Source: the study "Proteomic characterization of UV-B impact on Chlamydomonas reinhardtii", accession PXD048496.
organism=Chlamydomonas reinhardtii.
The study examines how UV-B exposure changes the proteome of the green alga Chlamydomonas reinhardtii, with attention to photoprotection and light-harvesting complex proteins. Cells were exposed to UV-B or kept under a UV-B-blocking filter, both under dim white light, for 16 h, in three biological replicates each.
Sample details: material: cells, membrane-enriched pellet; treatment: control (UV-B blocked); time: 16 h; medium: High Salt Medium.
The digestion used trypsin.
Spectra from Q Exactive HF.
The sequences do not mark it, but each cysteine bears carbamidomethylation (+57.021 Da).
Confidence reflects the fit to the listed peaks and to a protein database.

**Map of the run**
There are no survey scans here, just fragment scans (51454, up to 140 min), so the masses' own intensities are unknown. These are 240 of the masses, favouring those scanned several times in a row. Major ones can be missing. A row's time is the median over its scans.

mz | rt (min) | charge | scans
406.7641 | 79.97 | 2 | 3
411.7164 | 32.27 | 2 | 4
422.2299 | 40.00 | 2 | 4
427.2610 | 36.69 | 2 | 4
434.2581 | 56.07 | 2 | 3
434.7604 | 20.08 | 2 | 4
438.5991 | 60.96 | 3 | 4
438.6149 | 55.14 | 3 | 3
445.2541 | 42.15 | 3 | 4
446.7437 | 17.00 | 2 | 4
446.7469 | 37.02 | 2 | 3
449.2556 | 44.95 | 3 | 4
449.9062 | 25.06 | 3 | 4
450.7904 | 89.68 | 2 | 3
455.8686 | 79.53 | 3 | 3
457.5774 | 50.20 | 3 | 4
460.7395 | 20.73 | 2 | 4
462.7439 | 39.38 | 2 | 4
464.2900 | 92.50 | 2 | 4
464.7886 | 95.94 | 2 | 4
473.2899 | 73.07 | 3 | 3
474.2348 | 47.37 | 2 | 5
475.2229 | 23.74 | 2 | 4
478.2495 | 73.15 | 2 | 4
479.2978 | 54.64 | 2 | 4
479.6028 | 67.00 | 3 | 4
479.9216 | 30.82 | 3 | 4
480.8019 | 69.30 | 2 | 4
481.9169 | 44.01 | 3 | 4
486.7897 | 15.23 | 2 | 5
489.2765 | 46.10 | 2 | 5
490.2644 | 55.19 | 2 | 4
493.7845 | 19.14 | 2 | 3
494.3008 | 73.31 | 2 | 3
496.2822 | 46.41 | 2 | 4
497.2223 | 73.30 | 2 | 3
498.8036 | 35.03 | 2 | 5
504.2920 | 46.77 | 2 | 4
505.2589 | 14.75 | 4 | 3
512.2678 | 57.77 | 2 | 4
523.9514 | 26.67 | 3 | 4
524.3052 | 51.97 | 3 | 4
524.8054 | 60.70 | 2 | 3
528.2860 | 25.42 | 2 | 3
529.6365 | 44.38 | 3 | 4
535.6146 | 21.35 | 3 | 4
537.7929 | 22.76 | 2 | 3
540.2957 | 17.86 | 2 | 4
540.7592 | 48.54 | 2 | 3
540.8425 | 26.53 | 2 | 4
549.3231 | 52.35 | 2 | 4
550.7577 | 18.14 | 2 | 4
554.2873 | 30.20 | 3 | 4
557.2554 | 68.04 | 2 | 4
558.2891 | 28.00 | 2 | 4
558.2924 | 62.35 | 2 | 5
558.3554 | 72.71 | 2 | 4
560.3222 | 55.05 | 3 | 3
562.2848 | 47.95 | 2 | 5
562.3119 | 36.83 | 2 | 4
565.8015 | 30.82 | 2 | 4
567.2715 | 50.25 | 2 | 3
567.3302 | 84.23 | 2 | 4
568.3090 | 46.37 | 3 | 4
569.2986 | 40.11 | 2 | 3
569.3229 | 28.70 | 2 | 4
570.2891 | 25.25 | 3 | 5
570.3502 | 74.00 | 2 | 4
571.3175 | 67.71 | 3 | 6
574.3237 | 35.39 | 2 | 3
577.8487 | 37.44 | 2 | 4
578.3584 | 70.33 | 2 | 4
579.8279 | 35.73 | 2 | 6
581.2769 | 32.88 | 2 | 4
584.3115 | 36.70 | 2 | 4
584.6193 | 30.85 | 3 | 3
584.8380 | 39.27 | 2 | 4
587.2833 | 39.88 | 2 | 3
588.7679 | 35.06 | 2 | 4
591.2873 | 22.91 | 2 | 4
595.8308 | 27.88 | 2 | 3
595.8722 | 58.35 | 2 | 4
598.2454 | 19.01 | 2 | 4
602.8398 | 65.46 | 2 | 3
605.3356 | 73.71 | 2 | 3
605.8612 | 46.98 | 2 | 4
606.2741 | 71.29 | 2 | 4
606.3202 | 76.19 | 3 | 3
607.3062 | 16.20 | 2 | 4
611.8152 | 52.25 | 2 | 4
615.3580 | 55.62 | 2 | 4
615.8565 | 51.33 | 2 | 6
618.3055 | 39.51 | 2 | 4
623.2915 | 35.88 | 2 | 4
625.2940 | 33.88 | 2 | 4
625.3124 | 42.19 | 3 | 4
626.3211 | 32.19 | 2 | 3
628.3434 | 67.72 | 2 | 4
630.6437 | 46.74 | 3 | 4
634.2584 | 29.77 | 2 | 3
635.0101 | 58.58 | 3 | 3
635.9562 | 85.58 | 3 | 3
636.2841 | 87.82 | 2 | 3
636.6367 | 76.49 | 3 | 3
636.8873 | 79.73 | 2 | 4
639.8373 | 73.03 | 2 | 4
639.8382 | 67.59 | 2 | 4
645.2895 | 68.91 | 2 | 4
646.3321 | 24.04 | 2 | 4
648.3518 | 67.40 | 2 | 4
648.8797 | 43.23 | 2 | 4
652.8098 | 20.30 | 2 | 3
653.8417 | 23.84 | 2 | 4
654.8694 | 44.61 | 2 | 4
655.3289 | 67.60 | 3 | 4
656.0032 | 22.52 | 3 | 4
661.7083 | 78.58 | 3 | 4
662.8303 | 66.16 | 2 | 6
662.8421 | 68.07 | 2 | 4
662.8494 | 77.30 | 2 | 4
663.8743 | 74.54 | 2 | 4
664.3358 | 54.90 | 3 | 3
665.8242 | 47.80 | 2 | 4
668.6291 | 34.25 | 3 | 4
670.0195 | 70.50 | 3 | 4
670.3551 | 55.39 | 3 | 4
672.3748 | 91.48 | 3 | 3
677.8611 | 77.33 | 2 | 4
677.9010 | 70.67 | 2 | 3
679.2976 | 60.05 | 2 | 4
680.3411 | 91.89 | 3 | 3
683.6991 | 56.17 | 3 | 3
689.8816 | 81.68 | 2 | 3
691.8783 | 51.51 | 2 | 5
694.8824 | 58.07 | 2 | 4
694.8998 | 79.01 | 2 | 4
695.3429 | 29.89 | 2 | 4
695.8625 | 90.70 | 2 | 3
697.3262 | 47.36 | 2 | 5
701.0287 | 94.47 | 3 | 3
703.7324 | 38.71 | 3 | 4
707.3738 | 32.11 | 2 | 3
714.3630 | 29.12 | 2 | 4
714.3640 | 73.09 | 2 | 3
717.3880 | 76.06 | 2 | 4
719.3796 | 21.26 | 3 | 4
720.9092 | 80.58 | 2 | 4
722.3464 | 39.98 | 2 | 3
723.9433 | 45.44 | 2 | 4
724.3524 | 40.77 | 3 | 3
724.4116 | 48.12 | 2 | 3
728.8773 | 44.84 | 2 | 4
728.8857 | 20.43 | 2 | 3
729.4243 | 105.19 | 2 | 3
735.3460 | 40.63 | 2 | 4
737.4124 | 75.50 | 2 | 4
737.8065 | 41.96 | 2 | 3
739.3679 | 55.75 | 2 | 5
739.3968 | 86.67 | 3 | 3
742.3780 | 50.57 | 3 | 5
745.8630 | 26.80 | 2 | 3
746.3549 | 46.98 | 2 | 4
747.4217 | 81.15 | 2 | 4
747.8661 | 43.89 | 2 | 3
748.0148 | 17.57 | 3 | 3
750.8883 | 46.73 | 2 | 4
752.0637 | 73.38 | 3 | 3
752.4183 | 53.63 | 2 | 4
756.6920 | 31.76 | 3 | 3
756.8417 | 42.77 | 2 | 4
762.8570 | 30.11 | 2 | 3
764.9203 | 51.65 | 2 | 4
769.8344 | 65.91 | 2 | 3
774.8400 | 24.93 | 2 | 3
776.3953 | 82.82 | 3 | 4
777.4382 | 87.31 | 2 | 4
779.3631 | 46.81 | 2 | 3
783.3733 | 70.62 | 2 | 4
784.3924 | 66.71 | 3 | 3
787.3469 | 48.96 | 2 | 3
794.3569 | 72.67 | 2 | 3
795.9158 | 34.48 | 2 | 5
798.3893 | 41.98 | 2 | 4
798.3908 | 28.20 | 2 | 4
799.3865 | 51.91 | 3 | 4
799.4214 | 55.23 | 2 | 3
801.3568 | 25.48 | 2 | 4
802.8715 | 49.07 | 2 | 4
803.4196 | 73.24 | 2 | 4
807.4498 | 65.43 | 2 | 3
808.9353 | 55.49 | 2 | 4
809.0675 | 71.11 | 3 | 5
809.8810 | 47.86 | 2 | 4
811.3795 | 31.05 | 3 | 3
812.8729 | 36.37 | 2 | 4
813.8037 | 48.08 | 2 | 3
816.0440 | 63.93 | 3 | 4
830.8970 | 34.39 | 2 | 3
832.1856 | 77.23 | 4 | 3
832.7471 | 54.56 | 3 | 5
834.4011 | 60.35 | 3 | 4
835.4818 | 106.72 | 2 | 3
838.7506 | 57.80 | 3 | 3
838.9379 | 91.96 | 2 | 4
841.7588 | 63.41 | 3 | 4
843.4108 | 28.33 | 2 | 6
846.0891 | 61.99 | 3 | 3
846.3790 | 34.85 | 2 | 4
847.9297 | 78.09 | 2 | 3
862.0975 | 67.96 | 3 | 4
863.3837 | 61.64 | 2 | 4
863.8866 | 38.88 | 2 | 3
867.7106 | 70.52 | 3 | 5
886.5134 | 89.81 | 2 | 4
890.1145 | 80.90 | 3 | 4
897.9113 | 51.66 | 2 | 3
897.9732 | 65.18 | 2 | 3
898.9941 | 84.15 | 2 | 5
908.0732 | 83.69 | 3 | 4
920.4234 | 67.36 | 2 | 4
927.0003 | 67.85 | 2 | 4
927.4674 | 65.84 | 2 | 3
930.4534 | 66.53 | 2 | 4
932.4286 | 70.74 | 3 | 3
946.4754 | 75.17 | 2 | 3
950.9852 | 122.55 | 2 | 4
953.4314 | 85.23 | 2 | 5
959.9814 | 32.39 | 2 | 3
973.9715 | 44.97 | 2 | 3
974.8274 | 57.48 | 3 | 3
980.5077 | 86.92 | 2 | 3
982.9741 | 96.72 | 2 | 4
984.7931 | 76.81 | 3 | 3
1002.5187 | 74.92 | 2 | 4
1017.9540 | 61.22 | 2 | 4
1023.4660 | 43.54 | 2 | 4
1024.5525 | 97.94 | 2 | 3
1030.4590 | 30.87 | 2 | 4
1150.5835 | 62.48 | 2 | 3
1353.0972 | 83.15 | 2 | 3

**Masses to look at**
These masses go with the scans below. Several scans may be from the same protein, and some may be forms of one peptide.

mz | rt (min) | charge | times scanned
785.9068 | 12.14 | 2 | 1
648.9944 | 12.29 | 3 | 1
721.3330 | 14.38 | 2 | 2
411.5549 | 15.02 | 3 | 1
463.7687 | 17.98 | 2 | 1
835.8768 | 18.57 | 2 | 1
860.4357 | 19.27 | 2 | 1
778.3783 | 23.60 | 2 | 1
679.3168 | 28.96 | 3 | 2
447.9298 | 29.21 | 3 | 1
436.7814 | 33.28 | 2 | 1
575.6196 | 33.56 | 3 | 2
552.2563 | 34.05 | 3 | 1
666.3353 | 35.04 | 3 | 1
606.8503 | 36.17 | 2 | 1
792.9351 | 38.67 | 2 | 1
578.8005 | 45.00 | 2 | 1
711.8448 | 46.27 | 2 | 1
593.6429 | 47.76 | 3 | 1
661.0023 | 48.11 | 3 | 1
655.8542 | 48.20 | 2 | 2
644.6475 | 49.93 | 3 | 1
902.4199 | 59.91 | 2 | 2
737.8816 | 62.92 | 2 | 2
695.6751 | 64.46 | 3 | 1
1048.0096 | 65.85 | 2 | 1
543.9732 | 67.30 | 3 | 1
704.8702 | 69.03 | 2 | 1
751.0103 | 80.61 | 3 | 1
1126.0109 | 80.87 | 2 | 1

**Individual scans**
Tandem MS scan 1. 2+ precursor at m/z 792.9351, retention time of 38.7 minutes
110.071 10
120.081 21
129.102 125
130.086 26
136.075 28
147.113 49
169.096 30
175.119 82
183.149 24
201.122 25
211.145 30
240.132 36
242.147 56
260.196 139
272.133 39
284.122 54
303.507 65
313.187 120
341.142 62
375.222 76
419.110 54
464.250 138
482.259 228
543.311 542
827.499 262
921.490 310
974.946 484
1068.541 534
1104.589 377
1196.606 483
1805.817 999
Assignments:
543.311: y(5)
827.499: y(8)
482.259: b(4)
260.196: y(2)
464.250: b(4)-18
129.102: y(1)-18
375.222: y(3)
284.122: int PAD
147.113: y(1)
130.086: y(1)-17
120.081: F immonium
Candidate peptides:
- [-17.0265]-QLKEFEGKVPADIK, 0.90
Protein: Uncharacterized protein (CHLRE_06g250100v5, A8HYV3)

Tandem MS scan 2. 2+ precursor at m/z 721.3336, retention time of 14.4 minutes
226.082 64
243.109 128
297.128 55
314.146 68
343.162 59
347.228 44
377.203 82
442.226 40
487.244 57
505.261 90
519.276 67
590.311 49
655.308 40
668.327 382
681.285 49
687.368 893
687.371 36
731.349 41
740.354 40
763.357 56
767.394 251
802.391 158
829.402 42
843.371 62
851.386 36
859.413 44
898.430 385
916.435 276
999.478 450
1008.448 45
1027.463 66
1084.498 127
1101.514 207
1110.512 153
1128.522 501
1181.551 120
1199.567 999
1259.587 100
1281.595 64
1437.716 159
Assignments:
1199.567: y(10)
1128.522: y(9)
999.478: y(8)
898.430: y(7)
668.327: y(5)
767.394: y(6)
1110.512: y(9)-18
243.109: b(2)
1181.551: y(10)-18
505.261: y(4)
377.203: y(3)
314.146: b(3)
226.082: b(2)-17
655.308: y(11)-18^2
Candidate peptides:
- NQAETMVYQTEK, 0.99
Protein: Uncharacterized protein (CHLRE_06g250100v5, A8HYV3)

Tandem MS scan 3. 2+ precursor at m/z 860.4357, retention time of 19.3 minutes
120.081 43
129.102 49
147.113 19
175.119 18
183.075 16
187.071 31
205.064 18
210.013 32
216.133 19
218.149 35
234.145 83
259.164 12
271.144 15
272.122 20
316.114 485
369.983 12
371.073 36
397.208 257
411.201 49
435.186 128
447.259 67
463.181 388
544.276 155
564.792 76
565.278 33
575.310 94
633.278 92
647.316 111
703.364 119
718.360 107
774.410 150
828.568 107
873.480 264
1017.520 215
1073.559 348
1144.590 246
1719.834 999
Assignments:
1073.559: y(10)
873.480: y(8)
1144.590: y(11)
1017.520: b(10)
774.410: y(7)
703.364: y(6)
647.316: b(6)
718.360: b(7)
575.310: y(5)
447.259: y(4)
129.102: y(1)-18
411.201: b(4)-18
120.081: F immonium
218.149: y(2)
272.122: int AAE
147.113: y(1)
Candidate peptides:
- KANDFAAEVAQQTQAK, 0.99
Protein: Polyprotein of EF-Ts, chloroplastic (PETs, A8J637)

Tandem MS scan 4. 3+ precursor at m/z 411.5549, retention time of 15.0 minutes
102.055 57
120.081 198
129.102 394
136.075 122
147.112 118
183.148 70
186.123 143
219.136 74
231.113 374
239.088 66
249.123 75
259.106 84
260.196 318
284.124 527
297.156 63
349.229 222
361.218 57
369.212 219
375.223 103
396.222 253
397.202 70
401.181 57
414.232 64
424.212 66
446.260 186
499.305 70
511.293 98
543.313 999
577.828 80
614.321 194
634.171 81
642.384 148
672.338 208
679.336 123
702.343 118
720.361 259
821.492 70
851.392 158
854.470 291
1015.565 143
Relative to scan 1, this peptide measures about 352.21 Da lighter. Recurring here: scan 1's y(1), y(2), y(3) and y(5).
Assignments:
543.313: y(5)
284.124: int PAD
129.102: y(1)-18
260.196: y(2)
672.338: b(6)-18
120.081: F immonium
446.260: y(4)
642.384: y(6)
147.112: y(1)
375.223: y(3)
259.106: b(2)-18
249.123: a(2)
414.232: int EGKV
102.055: a(1)
Candidate peptides:
- EFEGKVPADIK, 0.99
Protein: Uncharacterized protein (CHLRE_06g250100v5, A8HYV3)

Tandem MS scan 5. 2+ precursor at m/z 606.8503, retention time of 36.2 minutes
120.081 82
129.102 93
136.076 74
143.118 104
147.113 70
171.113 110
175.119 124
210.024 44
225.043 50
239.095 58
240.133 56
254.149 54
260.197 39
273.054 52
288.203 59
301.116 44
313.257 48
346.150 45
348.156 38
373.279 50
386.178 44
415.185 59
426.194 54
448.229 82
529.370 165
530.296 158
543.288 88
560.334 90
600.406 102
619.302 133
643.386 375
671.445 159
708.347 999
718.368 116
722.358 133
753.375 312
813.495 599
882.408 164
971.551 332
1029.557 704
Assignments:
971.551: y(11)
529.370: y(5)
671.445: y(7)
171.113: b(2)
143.118: a(2)
600.406: y(6)
129.102: y(1)-18
147.113: y(1)
373.279: y(3)
260.197: y(2)
Candidate peptides:
- GLAGGDAAAGVLLK, 0.99
Protein: Signal recognition particle subunit SRP68 (CHLRE_06g267100v5, A0A2K3DN40)

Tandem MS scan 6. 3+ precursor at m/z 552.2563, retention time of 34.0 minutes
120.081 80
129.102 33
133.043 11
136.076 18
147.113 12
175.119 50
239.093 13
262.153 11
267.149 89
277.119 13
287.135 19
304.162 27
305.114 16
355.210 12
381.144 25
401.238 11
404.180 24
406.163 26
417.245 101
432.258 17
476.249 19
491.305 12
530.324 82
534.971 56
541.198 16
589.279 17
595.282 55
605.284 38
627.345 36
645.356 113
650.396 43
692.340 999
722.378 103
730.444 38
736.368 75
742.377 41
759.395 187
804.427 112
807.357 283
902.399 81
Assignments:
759.395: y(6)
645.356: y(5)
417.245: y(3)
530.324: y(4)
902.399: y(7)-17
120.081: F immonium
175.119: y(1)
742.377: y(6)-17
605.284: b(5)
627.345: y(5)-18
304.162: y(2)
287.135: y(2)-17
476.249: b(4)
133.043: C(cam) immonium
Candidate peptides:
- AKFEEMCNDLLER, 0.99
Protein: Uncharacterized protein (CHLRE_06g250100v5, A8HYV3)

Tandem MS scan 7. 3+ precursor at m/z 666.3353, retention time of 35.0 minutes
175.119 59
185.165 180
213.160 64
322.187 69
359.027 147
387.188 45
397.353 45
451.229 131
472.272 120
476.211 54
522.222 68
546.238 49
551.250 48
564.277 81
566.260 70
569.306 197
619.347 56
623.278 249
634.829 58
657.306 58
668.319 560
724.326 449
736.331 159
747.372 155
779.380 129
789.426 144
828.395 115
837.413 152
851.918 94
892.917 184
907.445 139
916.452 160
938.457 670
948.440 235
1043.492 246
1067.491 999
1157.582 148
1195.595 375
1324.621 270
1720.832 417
Assignments:
1067.491: y(9)
938.457: y(8)
724.326: y(6)
1720.832: y(15)-64
1195.595: y(10)
1324.621: y(11)
623.278: y(5)
892.917: y(15)^2
185.165: a(2)
736.331: y(12)^2
837.413: y(7)
451.229: y(3)
472.272: int KETL
828.395: y(14)^2
566.260: y(4)
322.187: y(2)
213.160: b(2)
175.119: y(1)
387.188: int EKE
Candidate peptides:
- IVEALM[+15.9949]EKETLTGDEFR, 0.99
Protein: AAA+ ATPase domain-containing protein (CHLRE_17g720050v5, A8J6C7)

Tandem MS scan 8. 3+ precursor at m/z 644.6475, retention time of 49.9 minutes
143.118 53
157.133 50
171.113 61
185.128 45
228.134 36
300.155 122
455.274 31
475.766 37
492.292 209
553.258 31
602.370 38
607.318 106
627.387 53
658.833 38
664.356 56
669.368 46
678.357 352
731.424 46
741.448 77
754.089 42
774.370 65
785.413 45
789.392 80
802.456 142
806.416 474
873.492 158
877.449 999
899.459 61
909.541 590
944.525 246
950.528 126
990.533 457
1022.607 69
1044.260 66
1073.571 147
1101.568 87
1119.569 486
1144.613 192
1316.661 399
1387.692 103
Assignments:
1316.661: y(12)
944.525: y(8)
1144.613: y(10)
873.492: y(7)
1073.571: y(9)
802.456: y(6)
1387.692: y(13)
774.370: y(14)^2
157.133: a(2)
731.424: y(5)
185.128: b(2)
602.370: y(4)
658.833: y(12)^2
Candidate peptides:
- ALAECAGDAEAAAEWLRK, 0.99
Protein: Polyprotein of EF-Ts, chloroplastic (PETs, A8J637)

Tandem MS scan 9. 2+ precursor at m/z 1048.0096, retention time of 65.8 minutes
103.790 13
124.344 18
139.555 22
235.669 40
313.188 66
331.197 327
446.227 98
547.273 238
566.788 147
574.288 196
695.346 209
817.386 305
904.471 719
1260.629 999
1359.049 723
Assignments:
1260.629: y(11)
904.471: y(8)
331.197: y(3)
547.273: y(5)
574.288: y(10)^2
446.227: y(4)
313.188: y(3)-18
Candidate peptides:
- IATEM[+15.9949]CLLDQPFLTDPSK, 0.90
Protein: Polyprotein of EF-Ts, chloroplastic (PETs, A8J637)

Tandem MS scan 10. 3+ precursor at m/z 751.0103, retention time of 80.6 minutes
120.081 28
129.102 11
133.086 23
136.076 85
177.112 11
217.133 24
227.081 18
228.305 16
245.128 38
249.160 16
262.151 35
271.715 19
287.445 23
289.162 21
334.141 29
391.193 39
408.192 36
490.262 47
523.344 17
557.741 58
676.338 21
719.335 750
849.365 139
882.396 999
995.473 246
Assignments:
882.396: y(8)
719.335: y(7)
995.473: y(9)
849.365: b(8)
136.076: Y immonium
490.262: y(4)
391.193: y(3)
245.128: y(2)-17
408.192: int PFY
262.151: y(2)
334.141: b(3)
120.081: F immonium
Candidate peptides:
- ADFEATDVPFYLYGGDVESR, 0.90
Protein: Polyprotein of EF-Ts, chloroplastic (PETs, A8J637)

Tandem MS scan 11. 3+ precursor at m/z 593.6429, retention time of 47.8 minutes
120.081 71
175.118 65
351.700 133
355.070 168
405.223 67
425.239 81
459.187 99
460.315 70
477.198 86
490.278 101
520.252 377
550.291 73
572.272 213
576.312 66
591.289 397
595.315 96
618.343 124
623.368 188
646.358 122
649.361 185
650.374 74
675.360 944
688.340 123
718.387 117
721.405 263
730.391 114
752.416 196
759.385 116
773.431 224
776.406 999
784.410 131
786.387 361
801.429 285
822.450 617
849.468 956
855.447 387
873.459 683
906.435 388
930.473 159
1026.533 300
Assignments:
849.468: y(7)
591.289: b(6)
520.252: int PGLHD
801.429: b(8)
773.431: a(8)
752.416: y(6)
623.368: y(5)
930.473: b(9)
688.340: b(7)
477.198: int PEYS
425.239: y(7)^2
460.315: y(4)
405.223: int PGLH
Candidate peptides:
- APGLHDPIEPEYSILK, 0.90
Protein: Low-CO2 inducible protein LCIC (LciC, Q75NZ1)

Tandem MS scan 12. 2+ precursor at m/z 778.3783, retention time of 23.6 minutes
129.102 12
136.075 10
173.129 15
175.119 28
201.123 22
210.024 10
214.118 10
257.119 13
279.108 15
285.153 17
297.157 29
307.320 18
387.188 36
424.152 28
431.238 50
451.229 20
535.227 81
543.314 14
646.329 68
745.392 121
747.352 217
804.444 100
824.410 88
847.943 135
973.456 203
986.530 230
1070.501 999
Assignments:
1070.501: y(10)
973.456: y(9)
431.238: y(4)
387.188: b(4)
175.119: y(1)
201.123: b(2)
173.129: a(2)
Candidate peptides:
- SLADVPPGDICAGQR, 0.90
Protein: Low-CO2 inducible protein LCIC (LciC, Q75NZ1)

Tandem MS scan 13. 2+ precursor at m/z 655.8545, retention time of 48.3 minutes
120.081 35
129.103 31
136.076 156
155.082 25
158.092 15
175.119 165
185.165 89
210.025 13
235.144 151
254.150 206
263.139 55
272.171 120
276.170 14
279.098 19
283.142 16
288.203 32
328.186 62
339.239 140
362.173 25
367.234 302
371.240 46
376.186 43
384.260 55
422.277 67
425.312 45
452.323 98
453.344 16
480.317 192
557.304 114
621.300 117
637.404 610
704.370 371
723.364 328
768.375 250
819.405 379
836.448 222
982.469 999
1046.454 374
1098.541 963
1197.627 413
Assignments:
1098.541: y(9)
723.364: y(6)
836.448: y(7)
185.165: a(2)
422.277: y(3)
328.186: b(3)
376.186: int DFL
120.081: F immonium
129.103: y(1)-18
362.173: int VDF
Candidate peptides:
- IVDFLADDFKK, 0.99
Protein: Uncharacterized protein (CHLRE_06g250100v5, A8HYV3)

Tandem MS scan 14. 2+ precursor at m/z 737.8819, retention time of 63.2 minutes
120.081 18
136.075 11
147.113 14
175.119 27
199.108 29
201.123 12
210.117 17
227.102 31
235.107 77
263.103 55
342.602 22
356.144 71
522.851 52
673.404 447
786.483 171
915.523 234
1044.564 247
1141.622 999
Assignments:
1141.622: y(10)
673.404: y(6)
1044.564: y(9)
915.523: y(8)
786.483: y(7)
235.107: a(2)
356.144: int PEE
263.103: b(2)
227.102: int PE
199.108: int PE-28
175.119: y(1)
120.081: F immonium
201.123: int IS
Candidate peptides:
- DFAPEEISAQVLR, 0.99
Protein: Uncharacterized protein (CHLRE_06g250100v5, A8HYV3)

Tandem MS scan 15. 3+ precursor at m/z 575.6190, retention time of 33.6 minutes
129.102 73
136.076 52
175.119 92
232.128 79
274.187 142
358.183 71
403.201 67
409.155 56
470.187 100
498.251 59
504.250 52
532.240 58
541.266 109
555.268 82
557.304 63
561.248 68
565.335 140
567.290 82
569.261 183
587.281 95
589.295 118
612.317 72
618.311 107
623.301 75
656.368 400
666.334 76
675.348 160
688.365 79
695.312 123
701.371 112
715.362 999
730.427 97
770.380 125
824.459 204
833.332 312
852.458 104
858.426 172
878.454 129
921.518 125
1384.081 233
Assignments:
715.362: y(6)
695.312: b(6)
618.311: y(5)
470.187: int PEEN
129.102: y(1)-18
358.183: y(6)^2
403.201: b(4)
532.240: b(5)
504.250: a(5)
136.076: Y immonium
Candidate peptides:
- AM[+15.9949]LAEYTTIPEENVK, 0.90
Protein: AAA+ ATPase domain-containing protein (CHLRE_17g720050v5, A8J6C7)

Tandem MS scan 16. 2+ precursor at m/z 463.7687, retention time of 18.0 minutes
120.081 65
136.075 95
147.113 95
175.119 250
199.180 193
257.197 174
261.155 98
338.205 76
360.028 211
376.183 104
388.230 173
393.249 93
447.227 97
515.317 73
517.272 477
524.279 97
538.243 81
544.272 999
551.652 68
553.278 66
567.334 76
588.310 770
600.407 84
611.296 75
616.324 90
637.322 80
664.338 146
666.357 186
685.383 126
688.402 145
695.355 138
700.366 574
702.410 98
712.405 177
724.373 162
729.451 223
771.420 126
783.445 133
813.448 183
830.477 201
Assignments:
544.272: y(6)
700.366: y(8)
199.180: a(2)
813.448: y(9)
376.183: y(4)
261.155: y(3)
447.227: y(5)
147.113: y(1)
Candidate peptides:
- LLGVPADGGK, 0.99
Protein: eIF5Bbm (EIF5Bbp, D5LAU2)

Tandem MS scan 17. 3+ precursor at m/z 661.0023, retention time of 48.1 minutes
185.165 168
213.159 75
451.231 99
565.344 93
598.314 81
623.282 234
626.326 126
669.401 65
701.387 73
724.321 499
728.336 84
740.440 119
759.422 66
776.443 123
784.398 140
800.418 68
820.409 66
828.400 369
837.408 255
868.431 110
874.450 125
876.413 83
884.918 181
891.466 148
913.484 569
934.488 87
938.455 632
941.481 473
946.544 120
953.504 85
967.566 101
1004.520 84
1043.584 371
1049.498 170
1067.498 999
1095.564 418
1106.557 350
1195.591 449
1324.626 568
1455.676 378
Against scan 7, the neutral mass is about 16.00 Da lighter. Recurring here: scan 7's y(3), y(5), y(6), y(7), y(8), y(9), y(10) and y(11). Shifted by that mass, divided by the ion's charge: that scan's y(12)^2 to 728.336, y(14)^2 to 820.409, y(15)^2 to 884.918.
Assignments:
1067.498: y(9)
938.455: y(8)
1324.626: y(11)
724.321: y(6)
1195.591: y(10)
1455.676: y(12)
837.408: y(7)
623.282: y(5)
884.918: y(15)^2
1049.498: y(9)-18
185.165: a(2)
451.231: y(3)
728.336: y(12)^2
876.413: y(15)-17^2
213.159: b(2)
820.409: y(14)^2
Candidate peptides:
- IVEALMEKETLTGDEFR, 0.99
Protein: AAA+ ATPase domain-containing protein (CHLRE_17g720050v5, A8J6C7)

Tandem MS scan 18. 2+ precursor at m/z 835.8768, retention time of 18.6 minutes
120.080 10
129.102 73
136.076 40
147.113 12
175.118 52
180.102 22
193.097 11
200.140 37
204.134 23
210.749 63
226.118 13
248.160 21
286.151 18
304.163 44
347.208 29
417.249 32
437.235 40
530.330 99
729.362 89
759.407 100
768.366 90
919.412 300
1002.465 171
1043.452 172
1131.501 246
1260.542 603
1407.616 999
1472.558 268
Relative to scan 6, this peptide measures about 15.99 Da heavier. Shared peaks include scan 6's y(1), y(2), y(3), y(4) and y(6).
Assignments:
1407.616: y(11)-64
919.412: y(7)
1002.465: y(8)-64
759.407: y(6)
530.330: y(4)
175.118: y(1)
304.163: y(2)
200.140: b(2)
417.249: y(3)
347.208: b(3)
286.151: y(2)-18
120.080: F immonium
Candidate peptides:
- AKFEEM[+15.9949]CNDLLER, 0.98
Protein: Uncharacterized protein (CHLRE_06g250100v5, A8HYV3)

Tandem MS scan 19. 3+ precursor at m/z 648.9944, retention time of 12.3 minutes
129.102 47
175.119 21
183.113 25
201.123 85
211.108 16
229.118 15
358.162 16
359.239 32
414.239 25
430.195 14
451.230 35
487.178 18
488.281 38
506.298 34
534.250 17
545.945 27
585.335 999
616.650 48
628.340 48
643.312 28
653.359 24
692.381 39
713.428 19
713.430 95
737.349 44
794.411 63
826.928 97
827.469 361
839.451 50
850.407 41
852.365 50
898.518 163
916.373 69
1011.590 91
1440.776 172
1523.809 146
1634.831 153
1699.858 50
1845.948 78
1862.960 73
Assignments:
585.335: y(5)
827.469: y(7)
1440.776: y(13)
898.518: y(8)
1523.809: y(14)-64
713.430: y(6)
1011.590: y(9)
201.123: a(2)
916.373: b(8)-18
794.411: y(14)^2
628.340: y(11)^2
692.381: y(12)^2
488.281: y(4)
506.298: y(9)^2
359.239: y(3)
643.312: precursor-17^3
414.239: y(7)^2
175.119: y(1)
487.178: b(4)-18
211.108: b(2)-18
358.162: b(3)
229.118: b(2)
430.195: int GKED
Candidate peptides:
- EVEM[+15.9949]GKEDLANKPEAIR, 0.99
Protein: Polyprotein of EF-Ts, chloroplastic (PETs, A8J637)

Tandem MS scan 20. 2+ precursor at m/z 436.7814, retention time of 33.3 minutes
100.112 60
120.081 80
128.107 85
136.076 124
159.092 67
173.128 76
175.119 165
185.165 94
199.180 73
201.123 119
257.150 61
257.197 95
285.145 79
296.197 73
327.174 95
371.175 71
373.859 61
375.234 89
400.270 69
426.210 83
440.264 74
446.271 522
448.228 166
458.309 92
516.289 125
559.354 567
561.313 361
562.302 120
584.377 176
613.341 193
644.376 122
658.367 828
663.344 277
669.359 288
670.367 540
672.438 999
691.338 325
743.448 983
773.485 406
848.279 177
Assignments:
672.438: y(6)
559.354: y(5)
446.271: y(4)
773.485: y(7)
175.119: y(1)
201.123: b(2)
375.234: y(3)
173.128: a(2)
296.197: b(3)-18
Candidate peptides:
- VTLLAISR, 0.99
Protein: protein-serine/threonine phosphatase (CHLRE_10g443550v5, A0A2K3DAN5)

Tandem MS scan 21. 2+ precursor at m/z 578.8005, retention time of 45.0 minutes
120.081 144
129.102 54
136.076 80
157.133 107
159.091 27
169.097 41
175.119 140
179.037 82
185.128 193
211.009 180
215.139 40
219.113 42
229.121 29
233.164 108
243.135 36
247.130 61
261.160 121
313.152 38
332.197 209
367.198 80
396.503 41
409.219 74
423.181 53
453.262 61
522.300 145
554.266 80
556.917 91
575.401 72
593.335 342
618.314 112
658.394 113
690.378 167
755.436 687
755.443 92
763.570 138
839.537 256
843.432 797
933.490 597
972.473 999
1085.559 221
Assignments:
972.473: y(8)
843.432: y(7)
593.335: y(5)
1085.559: y(9)
332.197: int ALF
185.128: b(2)
522.300: y(4)
120.081: F immonium
175.119: y(1)
261.160: int LF
233.164: int LF-28
157.133: a(2)
136.076: Y immonium
409.219: y(3)
215.139: int LE-28
243.135: int LE
Candidate peptides:
- ALESYALFSR, 0.90
Protein: Signal recognition particle subunit SRP68 (CHLRE_06g267100v5, A0A2K3DN40)

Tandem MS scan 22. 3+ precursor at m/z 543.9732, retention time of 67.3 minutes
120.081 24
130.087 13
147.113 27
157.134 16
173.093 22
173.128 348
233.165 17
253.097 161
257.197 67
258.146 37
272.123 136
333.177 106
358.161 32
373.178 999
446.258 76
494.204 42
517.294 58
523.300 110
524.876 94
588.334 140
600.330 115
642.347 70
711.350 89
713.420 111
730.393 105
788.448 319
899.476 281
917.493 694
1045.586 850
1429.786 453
Assignments:
1045.586: y(10)
917.493: y(9)
1429.786: y(14)
173.128: a(2)
788.448: y(8)
899.476: y(9)-18
588.334: y(6)
272.123: int AEA
713.420: b(7)
523.300: y(10)^2
333.177: y(3)
446.258: y(4)
517.294: y(5)
258.146: y(2)-18
147.113: y(1)
130.087: y(1)-17
Candidate peptides:
- TVAEAIKESIAAIGEK, 0.99
Protein: Polyprotein of EF-Ts, chloroplastic (PETs, A8J637)

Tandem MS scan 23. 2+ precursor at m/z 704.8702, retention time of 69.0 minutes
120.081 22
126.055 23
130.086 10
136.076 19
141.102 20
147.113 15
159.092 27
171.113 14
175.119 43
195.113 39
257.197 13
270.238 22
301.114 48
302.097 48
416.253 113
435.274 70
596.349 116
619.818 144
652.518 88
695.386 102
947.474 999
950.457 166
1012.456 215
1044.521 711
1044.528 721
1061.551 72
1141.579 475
Assignments:
947.474: y(8)
1044.528: y(9)
1141.579: y(10)
619.818: y(11)^2
435.274: y(3)
175.119: y(1)
195.113: int PP
159.092: W immonium
120.081: F immonium
171.113: b(2)
Candidate peptides:
- AVPPPPGWGDFLR, 0.99
Protein: Uncharacterized protein (CHLRE_08g358548v5, A0A2K3DG75)

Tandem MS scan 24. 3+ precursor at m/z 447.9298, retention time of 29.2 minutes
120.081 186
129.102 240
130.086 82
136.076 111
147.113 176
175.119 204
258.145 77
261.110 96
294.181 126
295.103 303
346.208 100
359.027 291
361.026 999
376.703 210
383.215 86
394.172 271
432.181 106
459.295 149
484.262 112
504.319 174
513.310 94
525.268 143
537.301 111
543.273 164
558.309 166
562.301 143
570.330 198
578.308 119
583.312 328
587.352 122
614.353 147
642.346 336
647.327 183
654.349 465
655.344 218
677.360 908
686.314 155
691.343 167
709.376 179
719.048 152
Assignments:
642.346: b(6)
129.102: y(1)-18
570.330: y(5)-17
147.113: y(1)
543.273: b(5)
459.295: y(4)
614.353: a(6)
525.268: b(5)-18
294.181: y(5)^2
587.352: y(5)
346.208: y(3)
130.086: y(1)-17
258.145: y(2)-17
Candidate peptides:
- LGEKDVLQLAQK, 0.99
Protein: SET domain-containing protein (CHLRE_09g393728v5, A0A2K3DEE8)

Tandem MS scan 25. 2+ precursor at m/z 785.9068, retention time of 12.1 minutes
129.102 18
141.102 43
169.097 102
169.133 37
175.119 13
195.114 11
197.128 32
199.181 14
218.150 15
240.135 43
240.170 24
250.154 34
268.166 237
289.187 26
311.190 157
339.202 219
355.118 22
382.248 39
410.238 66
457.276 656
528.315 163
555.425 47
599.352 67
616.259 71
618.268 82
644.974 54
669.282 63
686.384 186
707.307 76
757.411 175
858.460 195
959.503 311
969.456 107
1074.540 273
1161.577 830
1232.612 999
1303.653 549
Assignments:
1232.612: y(14)
1161.577: y(13)
457.276: y(5)
1303.653: y(15)
959.503: y(11)
1074.540: y(12)
268.166: b(3)
339.202: b(4)
858.460: y(10)
686.384: y(8)
757.411: y(9)
528.315: y(6)
169.097: b(2)
599.352: y(7)
410.238: b(5)
240.135: int AAP
141.102: a(2)
382.248: a(5)
169.133: int PV-28
250.154: b(3)-18
197.128: int PV
289.187: y(3)
240.170: a(3)
129.102: y(1)-18
218.150: y(2)
Candidate peptides:
- APVAASDTTASAAPAAAK, 0.99
Protein: Rhodanese domain-containing protein (CHLRE_05g247450v5, A0A2K3DS48)

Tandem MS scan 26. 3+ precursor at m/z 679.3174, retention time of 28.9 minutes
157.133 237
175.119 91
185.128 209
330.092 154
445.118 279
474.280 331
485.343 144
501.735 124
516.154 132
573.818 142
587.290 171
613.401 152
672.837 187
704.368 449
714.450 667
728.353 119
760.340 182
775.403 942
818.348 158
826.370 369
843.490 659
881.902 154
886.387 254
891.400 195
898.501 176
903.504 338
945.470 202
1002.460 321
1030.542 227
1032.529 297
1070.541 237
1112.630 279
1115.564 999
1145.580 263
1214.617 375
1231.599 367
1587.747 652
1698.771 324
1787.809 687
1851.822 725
Assignments:
775.403: y(6)
1851.822: y(15)
1787.809: y(15)-64
704.368: y(5)
826.370: y(13)^2
903.504: y(7)
474.280: y(3)
1032.529: y(8)
157.133: a(2)
185.128: b(2)
760.340: y(12)-18^2
881.902: y(14)-18^2
175.119: y(1)
Candidate peptides:
- ALAENENDM[+15.9949]EKATEWLR, 0.99
Protein: Polyprotein of EF-Ts, chloroplastic (PETs, A8J637)

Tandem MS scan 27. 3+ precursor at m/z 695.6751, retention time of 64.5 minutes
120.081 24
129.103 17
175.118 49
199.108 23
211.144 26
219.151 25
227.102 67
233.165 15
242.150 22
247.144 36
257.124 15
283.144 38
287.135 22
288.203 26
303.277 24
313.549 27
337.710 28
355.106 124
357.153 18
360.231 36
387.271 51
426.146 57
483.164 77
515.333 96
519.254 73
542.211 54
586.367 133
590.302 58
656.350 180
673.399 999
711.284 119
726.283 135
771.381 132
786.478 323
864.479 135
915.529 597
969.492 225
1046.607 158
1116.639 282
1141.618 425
Compared with scan 14, the neutral mass is about 610.25 Da heavier. Recurring here: that scan's y(1), y(6), y(7), y(8) and y(10).
Assignments:
673.399: y(6)
915.529: y(8)
1141.618: y(10)
786.478: y(7)
726.283: b(7)
586.367: y(5)
355.106: b(3)
515.333: y(4)
483.164: b(5)
227.102: int PE
426.146: b(4)
387.271: y(3)
175.118: y(1)
288.203: y(2)
120.081: F immonium
199.108: int PE-28
287.135: int SAQ
Candidate peptides:
- CPN[-17.0265]AGKDFAPEEISAQVLR, 0.70
- none of these, 0.30
Protein: Uncharacterized protein (CHLRE_06g250100v5, A8HYV3), if the peptide is right

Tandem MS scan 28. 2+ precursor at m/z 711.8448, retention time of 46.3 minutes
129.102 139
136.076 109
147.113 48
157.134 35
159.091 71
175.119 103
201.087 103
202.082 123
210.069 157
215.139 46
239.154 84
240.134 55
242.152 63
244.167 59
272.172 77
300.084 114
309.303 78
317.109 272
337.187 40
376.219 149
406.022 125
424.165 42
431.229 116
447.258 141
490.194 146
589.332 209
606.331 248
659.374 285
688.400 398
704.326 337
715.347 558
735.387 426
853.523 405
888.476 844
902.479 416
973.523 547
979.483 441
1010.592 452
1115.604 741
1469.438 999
Assignments:
888.476: y(10)
688.400: y(8)
317.109: b(3)
589.332: y(7)
376.219: y(4)
447.258: y(5)
129.102: y(1)-18
202.082: b(2)
300.084: b(3)-17
242.152: int VAA
147.113: y(1)
Candidate peptides:
- SNDFAAEVAAATGAK, 0.99
Protein: Polyprotein of EF-Ts, chloroplastic (PETs, A8J637)

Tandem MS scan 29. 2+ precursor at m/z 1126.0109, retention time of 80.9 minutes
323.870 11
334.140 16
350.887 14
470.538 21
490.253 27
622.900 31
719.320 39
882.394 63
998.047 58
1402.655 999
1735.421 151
The same neutral mass as scan 10, at another charge and at about the same time. Shared peaks include scan 10's b(3), y(4), y(7) and y(8).
Assignments:
1402.655: y(12)
882.394: y(8)
719.320: y(7)
490.253: y(4)
334.140: b(3)
Candidate peptides:
- ADFEATDVPFYLYGGDVESR, 0.90
Protein: Polyprotein of EF-Ts, chloroplastic (PETs, A8J637)

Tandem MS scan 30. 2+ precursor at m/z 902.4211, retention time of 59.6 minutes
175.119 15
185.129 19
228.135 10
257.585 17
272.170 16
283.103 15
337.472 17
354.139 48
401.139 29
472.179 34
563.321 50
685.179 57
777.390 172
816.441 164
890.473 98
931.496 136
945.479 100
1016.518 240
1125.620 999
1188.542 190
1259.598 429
Against scan 8, this peptide measures about 128.09 Da lighter. Shared peaks include scan 8's b(2). Shifted by that mass: scan 8's y(8) to 816.441 (y(7) here), y(9) to 945.479 (y(8) here), y(10) to 1016.518 (y(9) here), y(13) to 1259.598 (y(12) here).
Assignments:
1259.598: y(12)
1016.518: y(9)
816.441: y(7)
945.479: y(8)
185.129: b(2)
175.119: y(1)
Candidate peptides:
- ALAECAGDAEAAAEWLR, 0.90
Protein: Polyprotein of EF-Ts, chloroplastic (PETs, A8J637)

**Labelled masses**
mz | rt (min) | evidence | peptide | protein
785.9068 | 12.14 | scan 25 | APVAASDTTASAAPAAAK | Rhodanese domain-containing protein (A0A2K3DS48)
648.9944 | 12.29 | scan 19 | EVEM[+15.9949]GKEDLANKPEAIR | PETs
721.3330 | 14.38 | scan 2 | NQAETMVYQTEK | Uncharacterized protein (A8HYV3)
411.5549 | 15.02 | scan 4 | EFEGKVPADIK | Uncharacterized protein (A8HYV3)
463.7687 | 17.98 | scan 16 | LLGVPADGGK | EIF5Bbp
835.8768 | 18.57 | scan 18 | AKFEEM[+15.9949]CNDLLER | Uncharacterized protein (A8HYV3)
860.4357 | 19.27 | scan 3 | KANDFAAEVAQQTQAK | PETs
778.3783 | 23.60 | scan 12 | SLADVPPGDICAGQR | LciC
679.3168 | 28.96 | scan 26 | ALAENENDM[+15.9949]EKATEWLR | PETs
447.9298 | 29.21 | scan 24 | LGEKDVLQLAQK | SET domain-containing protein (A0A2K3DEE8)
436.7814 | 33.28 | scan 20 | VTLLAISR | protein-serine/threonine phosphatase (A0A2K3DAN5)
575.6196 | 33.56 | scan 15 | AM[+15.9949]LAEYTTIPEENVK | AAA+ ATPase domain-containing protein (A8J6C7)
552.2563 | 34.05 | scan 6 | AKFEEMCNDLLER | Uncharacterized protein (A8HYV3)
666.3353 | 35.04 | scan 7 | IVEALM[+15.9949]EKETLTGDEFR | AAA+ ATPase domain-containing protein (A8J6C7)
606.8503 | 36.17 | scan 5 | GLAGGDAAAGVLLK | Signal recognition particle subunit SRP68 (A0A2K3DN40)
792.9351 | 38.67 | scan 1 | [-17.0265]-QLKEFEGKVPADIK | Uncharacterized protein (A8HYV3)
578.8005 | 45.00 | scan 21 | ALESYALFSR | Signal recognition particle subunit SRP68 (A0A2K3DN40)
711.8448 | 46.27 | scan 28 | SNDFAAEVAAATGAK | PETs
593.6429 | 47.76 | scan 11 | APGLHDPIEPEYSILK | LciC
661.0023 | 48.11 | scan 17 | IVEALMEKETLTGDEFR | AAA+ ATPase domain-containing protein (A8J6C7)
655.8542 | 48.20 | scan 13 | IVDFLADDFKK | Uncharacterized protein (A8HYV3)
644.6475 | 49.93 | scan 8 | ALAECAGDAEAAAEWLRK | PETs
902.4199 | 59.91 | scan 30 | ALAECAGDAEAAAEWLR | PETs
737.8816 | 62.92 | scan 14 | DFAPEEISAQVLR | Uncharacterized protein (A8HYV3)
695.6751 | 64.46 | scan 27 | CPN[-17.0265]AGKDFAPEEISAQVLR (uncertain) | Uncharacterized protein (A8HYV3), if the peptide is right
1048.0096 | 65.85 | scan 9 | IATEM[+15.9949]CLLDQPFLTDPSK | PETs
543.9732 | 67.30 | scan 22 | TVAEAIKESIAAIGEK | PETs
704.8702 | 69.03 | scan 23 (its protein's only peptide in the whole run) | AVPPPPGWGDFLR | Uncharacterized protein (A0A2K3DG75) (rests on one peptide)
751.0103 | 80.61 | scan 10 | ADFEATDVPFYLYGGDVESR | PETs
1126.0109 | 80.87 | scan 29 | ADFEATDVPFYLYGGDVESR | PETs

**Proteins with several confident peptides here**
- Scans 1, 2, 4, 6, 13, 14 and 18: 6 peptides of Uncharacterized protein (CHLRE_06g250100v5, A8HYV3). These scans cover residues 147-159, 269-279, 336-348 and 571-596 of its 679 residues. Scan 27 may belong here too.
- Scans 3, 8, 9, 10, 19, 22, 26, 28, 29 and 30: 9 peptides of Polyprotein of EF-Ts, chloroplastic (PETs, A8J637). These scans cover residues 505-524, 582-599, 681-697, 759-774, 820-836, 947-980 and 999-1013 of its 1013 residues.
- Scans 5 and 21: 2 peptides of Signal recognition particle subunit SRP68 (CHLRE_06g267100v5, A0A2K3DN40). These scans cover residues 504-513 and 527-540 of its 682 residues.
- Scans 7, 15 and 17: 2 peptides of AAA+ ATPase domain-containing protein (CHLRE_17g720050v5, A8J6C7). These scans cover residues 637-668 of its 689 residues.
- Scans 11 and 12: 2 peptides of Low-CO2 inducible protein LCIC (LciC, Q75NZ1). These scans cover residues 224-239 and 350-364 of its 443 residues.